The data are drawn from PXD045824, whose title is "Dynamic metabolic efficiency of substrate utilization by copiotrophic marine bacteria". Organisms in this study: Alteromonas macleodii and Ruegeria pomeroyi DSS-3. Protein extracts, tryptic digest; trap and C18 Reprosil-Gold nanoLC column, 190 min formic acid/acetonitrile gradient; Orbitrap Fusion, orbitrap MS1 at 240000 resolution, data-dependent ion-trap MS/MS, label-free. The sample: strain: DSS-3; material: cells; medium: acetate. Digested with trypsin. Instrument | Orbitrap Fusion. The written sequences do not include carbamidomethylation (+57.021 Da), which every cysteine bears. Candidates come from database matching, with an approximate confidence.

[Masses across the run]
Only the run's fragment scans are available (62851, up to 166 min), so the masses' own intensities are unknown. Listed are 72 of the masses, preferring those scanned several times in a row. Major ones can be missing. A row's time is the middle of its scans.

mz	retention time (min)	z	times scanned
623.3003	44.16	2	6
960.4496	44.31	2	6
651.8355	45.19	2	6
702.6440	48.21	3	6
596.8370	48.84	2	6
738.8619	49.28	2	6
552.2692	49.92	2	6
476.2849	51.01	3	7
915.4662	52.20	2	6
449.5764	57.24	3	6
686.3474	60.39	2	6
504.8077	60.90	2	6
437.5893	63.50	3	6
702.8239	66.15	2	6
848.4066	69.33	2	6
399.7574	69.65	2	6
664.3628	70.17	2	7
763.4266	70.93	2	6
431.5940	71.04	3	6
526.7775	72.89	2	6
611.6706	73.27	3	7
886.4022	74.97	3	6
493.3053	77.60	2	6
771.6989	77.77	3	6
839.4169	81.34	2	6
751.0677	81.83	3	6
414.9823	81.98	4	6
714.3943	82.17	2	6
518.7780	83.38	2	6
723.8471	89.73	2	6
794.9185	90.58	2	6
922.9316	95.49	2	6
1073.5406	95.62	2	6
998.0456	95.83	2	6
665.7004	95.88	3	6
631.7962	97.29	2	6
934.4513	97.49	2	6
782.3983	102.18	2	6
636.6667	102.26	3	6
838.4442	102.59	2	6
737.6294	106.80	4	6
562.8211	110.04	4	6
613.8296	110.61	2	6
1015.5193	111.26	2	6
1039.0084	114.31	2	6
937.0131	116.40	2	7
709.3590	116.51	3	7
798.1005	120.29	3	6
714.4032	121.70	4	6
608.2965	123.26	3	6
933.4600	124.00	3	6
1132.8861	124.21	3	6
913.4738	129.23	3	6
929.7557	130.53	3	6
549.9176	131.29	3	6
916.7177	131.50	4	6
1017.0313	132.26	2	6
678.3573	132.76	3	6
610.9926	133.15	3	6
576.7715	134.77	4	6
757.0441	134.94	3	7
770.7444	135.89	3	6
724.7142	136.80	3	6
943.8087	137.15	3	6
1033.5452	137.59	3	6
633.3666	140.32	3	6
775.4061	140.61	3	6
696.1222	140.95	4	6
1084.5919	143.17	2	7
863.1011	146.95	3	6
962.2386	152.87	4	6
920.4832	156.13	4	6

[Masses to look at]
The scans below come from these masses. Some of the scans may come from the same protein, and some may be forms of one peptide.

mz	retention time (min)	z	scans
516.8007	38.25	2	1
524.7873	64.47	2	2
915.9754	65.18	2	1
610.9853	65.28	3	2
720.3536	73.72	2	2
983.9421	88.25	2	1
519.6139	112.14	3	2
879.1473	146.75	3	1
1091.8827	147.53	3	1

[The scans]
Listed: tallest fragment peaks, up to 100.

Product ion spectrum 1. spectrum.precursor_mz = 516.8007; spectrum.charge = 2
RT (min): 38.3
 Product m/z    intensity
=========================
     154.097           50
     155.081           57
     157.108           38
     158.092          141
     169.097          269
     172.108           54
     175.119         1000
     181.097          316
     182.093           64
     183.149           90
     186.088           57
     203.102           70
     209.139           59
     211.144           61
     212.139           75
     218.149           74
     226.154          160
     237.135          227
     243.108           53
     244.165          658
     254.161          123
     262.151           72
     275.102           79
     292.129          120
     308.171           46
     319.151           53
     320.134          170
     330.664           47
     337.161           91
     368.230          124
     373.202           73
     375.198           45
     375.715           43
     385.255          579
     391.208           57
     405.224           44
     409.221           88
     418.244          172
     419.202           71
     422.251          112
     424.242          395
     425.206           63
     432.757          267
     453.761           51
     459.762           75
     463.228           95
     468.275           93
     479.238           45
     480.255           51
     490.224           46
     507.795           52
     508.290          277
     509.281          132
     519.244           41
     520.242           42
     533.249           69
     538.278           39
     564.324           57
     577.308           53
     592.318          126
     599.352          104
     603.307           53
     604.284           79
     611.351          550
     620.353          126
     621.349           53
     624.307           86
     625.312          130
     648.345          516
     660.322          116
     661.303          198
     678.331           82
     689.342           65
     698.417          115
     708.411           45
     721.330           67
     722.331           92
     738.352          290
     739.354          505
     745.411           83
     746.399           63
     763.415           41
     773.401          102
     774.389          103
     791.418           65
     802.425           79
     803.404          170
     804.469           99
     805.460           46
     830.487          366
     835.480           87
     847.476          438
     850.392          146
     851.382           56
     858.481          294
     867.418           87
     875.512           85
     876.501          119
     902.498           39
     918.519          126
Peptide candidates: {"PAPRPEPLR": "leaning, 75%", "RGYTVAIPR": "doubtful, 15%"}
Ion assignments under the best match: 157.108 is y1-H2O; 158.092 is y1-NH3; 169.097 is b2; 175.119 is y1; 183.149 is internal-PL-CO; 211.144 is internal-PL; 254.161 is internal-PR; 368.230 is y3-NH3; 373.202 is b7(2+); 375.715 is y6-NH3(2+); 385.255 is y3; 405.224 is b4-NH3; 422.251 is b4; 424.242 is y7-NH3(2+); 432.757 is y7(2+); 459.762 is y8-NH3(2+); 468.275 is y8(2+); 480.255 is internal-PRPE; 507.795 is precursor-H2O(2+); 508.290 is precursor-NH3(2+); 577.308 is internal-PRPEP; 611.351 is y5; 620.353 is a6; 648.345 is b6; 830.487 is a8; 847.476 is y7-NH3; 858.481 is b8; 918.519 is y8-NH3
Another precursor seems to contribute: QAHVNAGLPK (2+, m/z 517.79): 244.165 is y2; 337.161 is b3; 599.352 is y6; 678.331 is b7; 698.417 is y7; 791.418 is b8; 835.480 is y8

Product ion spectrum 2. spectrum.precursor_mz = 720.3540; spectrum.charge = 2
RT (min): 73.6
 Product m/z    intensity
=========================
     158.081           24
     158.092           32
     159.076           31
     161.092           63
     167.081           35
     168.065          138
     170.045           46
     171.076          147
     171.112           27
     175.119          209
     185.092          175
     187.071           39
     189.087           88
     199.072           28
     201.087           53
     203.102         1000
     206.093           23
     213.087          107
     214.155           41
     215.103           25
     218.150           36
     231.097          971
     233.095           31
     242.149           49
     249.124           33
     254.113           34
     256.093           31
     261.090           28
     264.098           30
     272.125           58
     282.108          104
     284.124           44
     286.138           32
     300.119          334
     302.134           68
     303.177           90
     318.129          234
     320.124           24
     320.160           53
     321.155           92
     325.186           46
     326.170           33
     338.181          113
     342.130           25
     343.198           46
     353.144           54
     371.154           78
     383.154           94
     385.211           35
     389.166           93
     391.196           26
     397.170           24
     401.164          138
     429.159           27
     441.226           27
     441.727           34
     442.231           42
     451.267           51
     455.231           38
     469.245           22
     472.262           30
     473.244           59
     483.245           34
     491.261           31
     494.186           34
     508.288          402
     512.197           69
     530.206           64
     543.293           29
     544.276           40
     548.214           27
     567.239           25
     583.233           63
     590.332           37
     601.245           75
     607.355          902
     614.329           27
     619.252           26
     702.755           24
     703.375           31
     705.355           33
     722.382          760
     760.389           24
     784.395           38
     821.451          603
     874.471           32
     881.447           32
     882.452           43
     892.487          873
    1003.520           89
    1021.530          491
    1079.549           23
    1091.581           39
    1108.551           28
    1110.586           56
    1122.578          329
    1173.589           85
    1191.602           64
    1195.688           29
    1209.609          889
Peptide candidates: {"TESTEAVDVGLYR": "confident, 99%"}
Source protein: Protein-export membrane protein SecF (secF, Q5LR12)
Ion assignments: 158.092 is y1-NH3; 161.092 is internal-ST-CO; 171.076 is internal-ST-H2O; 171.112 is internal-AV; 175.119 is y1; 189.087 is internal-ST; 201.087 is internal-EA; 203.102 is a2; 213.087 is b2-H2O; 215.103 is internal-VD; 231.097 is b2; 272.125 is internal-DVG; 284.124 is internal-TEA-H2O; 286.138 is internal-AVD; 300.119 is b3-H2O; 302.134 is internal-TEA; 318.129 is b3; 321.155 is y2-NH3; 338.181 is y2; 389.166 is internal-STEA; 401.164 is b4-H2O; 451.267 is y3; 491.261 is y4-NH3; 508.288 is y4; 530.206 is b5-H2O; 548.214 is b5; 590.332 is y5-NH3; 601.245 is b6-H2O; 607.355 is y5; 619.252 is b6; 705.355 is y6-NH3; 722.382 is y6; 821.451 is y7; 874.471 is y8-H2O; 892.487 is y8; 1003.520 is y9-H2O; 1021.530 is y9; 1122.578 is y10; 1191.602 is y11-H2O; 1209.609 is y11

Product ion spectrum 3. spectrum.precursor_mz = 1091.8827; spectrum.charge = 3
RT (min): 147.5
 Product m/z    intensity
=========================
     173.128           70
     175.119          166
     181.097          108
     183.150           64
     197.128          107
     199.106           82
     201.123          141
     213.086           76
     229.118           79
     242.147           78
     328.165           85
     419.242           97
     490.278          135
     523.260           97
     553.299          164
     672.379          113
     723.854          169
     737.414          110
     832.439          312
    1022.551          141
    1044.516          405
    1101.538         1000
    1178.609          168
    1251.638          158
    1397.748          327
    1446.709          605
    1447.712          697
Peptide candidates: {"GALDPLGLGDITITEVFDPTFGPDENVAMIR": "fairly confident, 90%"}
Source protein: Protein-export membrane protein SecF (secF, Q5LR12)
Ion assignments: 175.119 is y1; 181.097 is internal-PT-H2O; 199.106 is internal-PT; 201.123 is internal-LD-CO; 213.086 is internal-DP; 229.118 is internal-LD; 242.147 is b3; 419.242 is y3; 490.278 is y4; 553.299 is internal-PLGLGD; 723.854 is y13(2+); 737.414 is b8; 832.439 is y7; 1022.551 is b11; 1044.516 is y9; 1101.538 is y10; 1446.709 is y13; 1447.712 is y13+i

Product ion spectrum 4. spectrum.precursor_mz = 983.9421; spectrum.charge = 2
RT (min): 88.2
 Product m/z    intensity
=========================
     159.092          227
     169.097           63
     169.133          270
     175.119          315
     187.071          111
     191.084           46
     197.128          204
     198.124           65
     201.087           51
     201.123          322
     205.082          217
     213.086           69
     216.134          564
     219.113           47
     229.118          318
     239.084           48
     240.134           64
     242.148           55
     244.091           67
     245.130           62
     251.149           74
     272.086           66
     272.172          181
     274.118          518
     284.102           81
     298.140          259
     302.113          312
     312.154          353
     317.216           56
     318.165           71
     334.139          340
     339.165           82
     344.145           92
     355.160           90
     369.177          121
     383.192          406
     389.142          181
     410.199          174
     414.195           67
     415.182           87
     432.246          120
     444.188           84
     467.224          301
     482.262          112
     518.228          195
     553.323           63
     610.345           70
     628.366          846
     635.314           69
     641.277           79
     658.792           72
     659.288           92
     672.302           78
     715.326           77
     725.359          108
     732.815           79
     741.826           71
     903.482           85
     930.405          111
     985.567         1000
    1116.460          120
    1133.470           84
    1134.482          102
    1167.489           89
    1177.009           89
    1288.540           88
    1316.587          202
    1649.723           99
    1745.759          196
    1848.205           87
Peptide candidates: {"DWSKPTNTSGNQFADIDA": "fairly confident, 90%"}
Source protein: Protein-export membrane protein SecF (secF, Q5LR12)
Ion assignments: 159.092 is immonium W; 187.071 is y2-H2O; 205.082 is y2; 274.118 is a2; 284.102 is b2-H2O; 302.113 is b2; 318.165 is y3; 334.139 is internal-FAD; 344.145 is internal-DID; 389.142 is b3; 414.195 is internal-PTNT; 415.182 is y4-H2O; 658.792 is b12(2+); 659.288 is b12(2+)+i; 930.405 is b17-H2O(2+); 1316.587 is b12; 1649.723 is b15; 1745.759 is b16-NH3

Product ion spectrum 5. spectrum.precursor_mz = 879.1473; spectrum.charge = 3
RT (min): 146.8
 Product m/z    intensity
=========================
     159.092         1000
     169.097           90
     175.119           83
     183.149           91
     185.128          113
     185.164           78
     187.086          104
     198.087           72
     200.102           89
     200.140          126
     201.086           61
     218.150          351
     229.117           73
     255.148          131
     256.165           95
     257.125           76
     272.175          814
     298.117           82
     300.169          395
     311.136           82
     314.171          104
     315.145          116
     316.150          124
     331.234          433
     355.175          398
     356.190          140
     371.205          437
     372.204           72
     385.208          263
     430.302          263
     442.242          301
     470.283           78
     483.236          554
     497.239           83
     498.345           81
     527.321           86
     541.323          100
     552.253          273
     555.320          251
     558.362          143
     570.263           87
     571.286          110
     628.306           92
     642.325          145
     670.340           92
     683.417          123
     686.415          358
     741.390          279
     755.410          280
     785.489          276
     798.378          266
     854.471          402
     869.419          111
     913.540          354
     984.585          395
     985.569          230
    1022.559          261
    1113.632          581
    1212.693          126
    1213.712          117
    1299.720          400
Peptide candidates: {"WIAAIEAVPAWQSVEAQVQQVLAK": "confident, 99%"}
Source protein: Glutathione S-transferase family protein (SPO2902, Q5LPE6)
Ion assignments: 159.092 is immonium W; 169.097 is internal-PA; 185.128 is internal-IA; 200.102 is internal-AQ; 200.140 is y2-H2O; 201.086 is internal-EA; 218.150 is y2; 229.117 is internal-VE; 256.165 is internal-IAA; 257.125 is internal-QQ; 272.175 is a2; 300.169 is b2; 314.171 is internal-AIE; 315.145 is internal-WQ; 316.150 is internal-SVE; 331.234 is y3; 355.175 is internal-PAW; 356.190 is internal-QVQ; 371.205 is b3; 385.208 is internal-AAIE; 430.302 is y4; 442.242 is b4; 483.236 is internal-PAWQ; 555.320 is b5; 558.362 is y5; 570.263 is internal-PAWQS; 686.415 is y6; 755.410 is b7; 785.489 is y7; 854.471 is b8; 913.540 is y8; 984.585 is y9; 1022.559 is b10; 1113.632 is y10; 1212.693 is y11; 1299.720 is y12

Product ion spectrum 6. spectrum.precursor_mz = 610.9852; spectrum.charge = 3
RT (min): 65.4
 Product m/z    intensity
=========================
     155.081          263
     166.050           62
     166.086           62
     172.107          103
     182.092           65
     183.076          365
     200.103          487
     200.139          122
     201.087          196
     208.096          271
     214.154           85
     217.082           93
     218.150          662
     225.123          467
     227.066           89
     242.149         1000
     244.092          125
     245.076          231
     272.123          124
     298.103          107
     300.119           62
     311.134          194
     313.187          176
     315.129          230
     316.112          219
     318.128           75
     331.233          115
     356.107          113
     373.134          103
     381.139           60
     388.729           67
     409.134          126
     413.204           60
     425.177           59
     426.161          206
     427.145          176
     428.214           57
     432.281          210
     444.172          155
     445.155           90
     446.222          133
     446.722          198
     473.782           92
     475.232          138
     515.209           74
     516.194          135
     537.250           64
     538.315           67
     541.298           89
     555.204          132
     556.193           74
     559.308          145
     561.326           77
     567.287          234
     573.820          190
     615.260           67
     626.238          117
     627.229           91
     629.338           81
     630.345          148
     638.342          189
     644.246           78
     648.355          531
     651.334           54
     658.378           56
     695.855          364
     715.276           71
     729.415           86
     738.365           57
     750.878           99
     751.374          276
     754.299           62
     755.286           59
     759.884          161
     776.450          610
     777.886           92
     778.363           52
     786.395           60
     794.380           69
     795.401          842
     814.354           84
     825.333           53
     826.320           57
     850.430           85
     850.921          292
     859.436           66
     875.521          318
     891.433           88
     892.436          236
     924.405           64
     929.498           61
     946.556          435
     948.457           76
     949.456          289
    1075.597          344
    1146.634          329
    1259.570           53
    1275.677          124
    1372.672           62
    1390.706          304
Peptide candidates: {"IQAQDEAEAVKSETIAK": "confident, 99%"}
Source protein: Protein-export membrane protein SecF (secF, Q5LR12)
Ion assignments: 172.107 is internal-QA-CO; 183.076 is internal-EA-H2O; 200.103 is internal-QA; 200.139 is y2-H2O; 201.087 is internal-EA; 214.154 is a2; 217.082 is internal-SE; 218.150 is y2; 225.123 is b2-NH3; 227.066 is internal-DE-H2O; 242.149 is b2; 244.092 is internal-QD; 245.076 is internal-DE; 272.123 is internal-AEA; 298.103 is internal-DEA-H2O; 300.119 is internal-SET-H2O; 313.187 is b3; 315.129 is internal-AQD; 316.112 is internal-DEA; 318.128 is internal-SET; 331.233 is y3; 373.134 is internal-QDE; 388.729 is y7(2+); 432.281 is y4; 444.172 is internal-AQDE; 445.155 is internal-DEAE; 446.222 is internal-KSET; 473.782 is y9(2+); 561.326 is y5; 573.820 is y11(2+); 629.338 is y12-H2O(2+); 630.345 is y6-H2O; 638.342 is y12(2+); 648.355 is y6; 695.855 is y13(2+); 750.878 is y14-H2O(2+); 751.374 is y14-NH3(2+); 759.884 is y14(2+); 776.450 is y7; 786.395 is y15-H2O(2+); 795.401 is y15(2+); 850.430 is y16-H2O(2+); 850.921 is y16-NH3(2+); 859.436 is y16(2+); 875.521 is y8; 946.556 is y9; 1075.597 is y10; 1146.634 is y11; 1275.677 is y12; 1390.706 is y13

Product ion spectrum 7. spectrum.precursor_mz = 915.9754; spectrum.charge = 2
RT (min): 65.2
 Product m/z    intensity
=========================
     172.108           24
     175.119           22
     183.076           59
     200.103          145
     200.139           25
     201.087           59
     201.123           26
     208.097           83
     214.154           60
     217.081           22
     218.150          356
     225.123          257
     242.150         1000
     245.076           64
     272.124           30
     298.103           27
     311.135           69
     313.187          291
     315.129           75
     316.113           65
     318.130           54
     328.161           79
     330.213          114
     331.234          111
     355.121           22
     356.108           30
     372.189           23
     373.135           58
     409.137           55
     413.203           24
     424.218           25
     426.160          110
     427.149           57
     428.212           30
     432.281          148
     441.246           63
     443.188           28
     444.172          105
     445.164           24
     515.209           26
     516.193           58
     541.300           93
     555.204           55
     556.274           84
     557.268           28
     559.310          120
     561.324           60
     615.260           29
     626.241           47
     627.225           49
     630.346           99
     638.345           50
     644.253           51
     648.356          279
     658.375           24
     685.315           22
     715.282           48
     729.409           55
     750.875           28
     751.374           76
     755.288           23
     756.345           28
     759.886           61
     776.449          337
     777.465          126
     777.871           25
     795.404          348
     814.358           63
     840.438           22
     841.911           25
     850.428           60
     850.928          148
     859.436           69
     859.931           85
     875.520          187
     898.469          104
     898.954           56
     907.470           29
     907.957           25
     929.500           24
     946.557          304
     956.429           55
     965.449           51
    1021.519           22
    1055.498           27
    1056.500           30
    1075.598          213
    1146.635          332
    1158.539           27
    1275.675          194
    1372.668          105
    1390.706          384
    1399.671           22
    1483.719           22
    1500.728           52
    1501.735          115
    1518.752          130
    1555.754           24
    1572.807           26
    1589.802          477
The same neutral mass as scan 6, in a different charge state and at about the same time. Shared peaks include that scan's y10, y11, y12, y12(2+), y13, y14(2+), y15(2+) and y16(2+).
Peptide candidates: {"IQAQDEAEAVKSETIAK": "confident, 99%"}
Source protein: Protein-export membrane protein SecF (secF, Q5LR12)
Ion assignments: 172.108 is internal-QA-CO; 183.076 is internal-EA-H2O; 200.103 is internal-QA; 200.139 is y2-H2O; 201.087 is internal-EA; 201.123 is y2-NH3; 214.154 is a2; 217.081 is internal-SE; 218.150 is y2; 225.123 is b2-NH3; 242.150 is b2; 245.076 is internal-DE; 272.124 is internal-AEA; 298.103 is internal-DEA-H2O; 313.187 is b3; 315.129 is internal-AQD; 316.113 is internal-DEA; 318.130 is internal-SET; 328.161 is internal-QAQ; 331.234 is y3; 373.135 is internal-QDE; 424.218 is b4-NH3; 432.281 is y4; 441.246 is b4; 443.188 is internal-QAQD; 444.172 is internal-AQDE; 556.274 is b5; 561.324 is y5; 630.346 is y6-H2O; 638.345 is y12(2+); 648.356 is y6; 685.315 is b6; 751.374 is y14-NH3(2+); 756.345 is b7; 759.886 is y14(2+); 776.449 is y7; 795.404 is y15(2+); 850.428 is y16-H2O(2+); 850.928 is y16-NH3(2+); 859.436 is y16(2+); 859.931 is y16(2+)+i; 875.520 is y8; 907.470 is precursor-NH3(2+); 946.557 is y9; 956.429 is b9; 1055.498 is b10; 1056.500 is b10+i; 1075.598 is y10; 1146.635 is y11; 1275.675 is y12; 1390.706 is y13; 1399.671 is b13; 1500.728 is b14; 1501.735 is y14-NH3; 1518.752 is y14; 1589.802 is y15

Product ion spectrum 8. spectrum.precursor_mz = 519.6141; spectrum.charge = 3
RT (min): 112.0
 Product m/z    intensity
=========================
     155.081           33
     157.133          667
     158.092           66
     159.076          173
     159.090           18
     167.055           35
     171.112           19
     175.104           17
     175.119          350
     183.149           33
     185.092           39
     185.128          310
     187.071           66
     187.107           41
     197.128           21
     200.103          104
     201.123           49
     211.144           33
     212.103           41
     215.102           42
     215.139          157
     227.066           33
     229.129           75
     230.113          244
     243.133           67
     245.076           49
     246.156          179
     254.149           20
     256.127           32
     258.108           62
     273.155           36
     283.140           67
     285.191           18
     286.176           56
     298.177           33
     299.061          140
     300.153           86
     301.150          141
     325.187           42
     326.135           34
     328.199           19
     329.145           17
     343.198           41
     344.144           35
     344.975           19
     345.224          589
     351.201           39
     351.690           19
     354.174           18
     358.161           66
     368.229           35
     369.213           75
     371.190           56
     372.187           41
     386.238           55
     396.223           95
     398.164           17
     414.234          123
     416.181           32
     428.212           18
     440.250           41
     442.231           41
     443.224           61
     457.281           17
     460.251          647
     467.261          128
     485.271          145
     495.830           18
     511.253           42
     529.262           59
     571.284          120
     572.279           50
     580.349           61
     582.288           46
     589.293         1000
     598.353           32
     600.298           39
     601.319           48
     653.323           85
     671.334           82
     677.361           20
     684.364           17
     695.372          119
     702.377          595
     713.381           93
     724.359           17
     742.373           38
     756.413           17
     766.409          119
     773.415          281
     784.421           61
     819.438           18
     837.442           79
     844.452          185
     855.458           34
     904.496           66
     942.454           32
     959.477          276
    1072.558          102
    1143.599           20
Peptide candidates: {"ALTGAALDAALEDVAR": "confident, 99%"}
Source protein: N-acetyltransferase domain-containing protein (SPOA0075, Q5LLF2)
Ion assignments: 157.133 is a2; 158.092 is y1-NH3; 159.076 is internal-TG; 171.112 is internal-VA; 175.119 is y1; 185.128 is b2; 187.071 is internal-DA; 187.107 is internal-DV-CO; 197.128 is internal-LT-H2O; 200.103 is internal-GAA; 212.103 is internal-TGA-H2O; 215.102 is internal-DV; 215.139 is internal-LT; 227.066 is internal-ED-H2O; 229.129 is y2-NH3; 230.113 is internal-TGA; 243.133 is internal-LE; 245.076 is internal-ED; 246.156 is y2; 258.108 is internal-DAA; 286.176 is b3; 300.153 is internal-ALD; 301.150 is internal-TGAA; 325.187 is b4-H2O; 326.135 is internal-EDV-H2O; 328.199 is y3-NH3; 343.198 is b4; 344.144 is internal-EDV; 345.224 is y3; 351.690 is y6(2+); 358.161 is internal-LED; 371.190 is internal-AALD; 386.238 is a5; 396.223 is b5-H2O; 414.234 is b5; 443.224 is y4-NH3; 460.251 is y4; 467.261 is b6-H2O; 485.271 is b6; 571.284 is y5-H2O; 580.349 is b7-H2O; 589.293 is y5; 598.353 is b7; 684.364 is y6-H2O; 695.372 is b8-H2O; 702.377 is y6; 713.381 is b8; 766.409 is b9-H2O; 773.415 is y7; 784.421 is b9; 837.442 is b10-H2O; 844.452 is y8; 855.458 is b10; 942.454 is y9-NH3; 959.477 is y9; 1072.558 is y10; 1143.599 is y11

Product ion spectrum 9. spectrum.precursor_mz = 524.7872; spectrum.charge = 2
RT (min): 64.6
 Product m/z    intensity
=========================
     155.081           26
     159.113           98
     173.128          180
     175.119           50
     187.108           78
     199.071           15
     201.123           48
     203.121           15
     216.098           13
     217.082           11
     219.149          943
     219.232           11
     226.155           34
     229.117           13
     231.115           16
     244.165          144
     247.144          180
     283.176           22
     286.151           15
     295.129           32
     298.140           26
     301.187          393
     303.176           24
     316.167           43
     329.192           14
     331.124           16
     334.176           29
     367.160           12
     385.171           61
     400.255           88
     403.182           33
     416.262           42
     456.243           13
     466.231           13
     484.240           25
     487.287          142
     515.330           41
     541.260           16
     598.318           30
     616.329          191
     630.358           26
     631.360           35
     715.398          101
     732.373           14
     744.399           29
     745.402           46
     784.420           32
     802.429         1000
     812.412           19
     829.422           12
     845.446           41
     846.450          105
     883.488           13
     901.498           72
Peptide candidates: {"FVSVESVGPK": "confident, 99%"}
Source protein: Protein-export membrane protein SecF (secF, Q5LR12)
Ion assignments: 155.081 is internal-GP; 159.113 is internal-VS-CO; 187.108 is internal-VS; 199.071 is internal-ES-H2O; 201.123 is internal-VE-CO; 217.082 is internal-ES; 219.149 is a2; 226.155 is y2-H2O; 229.117 is internal-VE; 244.165 is y2; 247.144 is b2; 283.176 is y3-H2O; 301.187 is y3; 316.167 is b3-H2O; 334.176 is b3; 400.255 is y4; 403.182 is internal-SVES; 487.287 is y5; 598.318 is y6-H2O; 616.329 is y6; 715.398 is y7; 784.420 is y8-H2O; 802.429 is y8; 883.488 is y9-H2O; 901.498 is y9

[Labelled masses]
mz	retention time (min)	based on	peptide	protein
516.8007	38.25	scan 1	PAPRPEPLR (uncertain)	-
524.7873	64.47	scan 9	FVSVESVGPK	secF
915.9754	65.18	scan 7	IQAQDEAEAVKSETIAK	secF
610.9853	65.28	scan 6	IQAQDEAEAVKSETIAK	secF
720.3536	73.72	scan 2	TESTEAVDVGLYR	secF
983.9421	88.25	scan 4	DWSKPTNTSGNQFADIDA	secF
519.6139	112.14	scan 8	ALTGAALDAALEDVAR	N-acetyltransferase domain-containing protein (Q5LLF2)
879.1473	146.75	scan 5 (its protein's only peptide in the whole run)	WIAAIEAVPAWQSVEAQVQQVLAK	Glutathione S-transferase family protein (Q5LPE6) (rests on one peptide)
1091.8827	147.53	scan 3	GALDPLGLGDITITEVFDPTFGPDENVAMIR	secF

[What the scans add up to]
- Scans 2, 3, 4, 6, 7 and 9: 5 peptides of Protein-export membrane protein SecF (secF, Q5LR12). These scans cover residues 55-115, 129-138 and 305-322 of its 322 residues.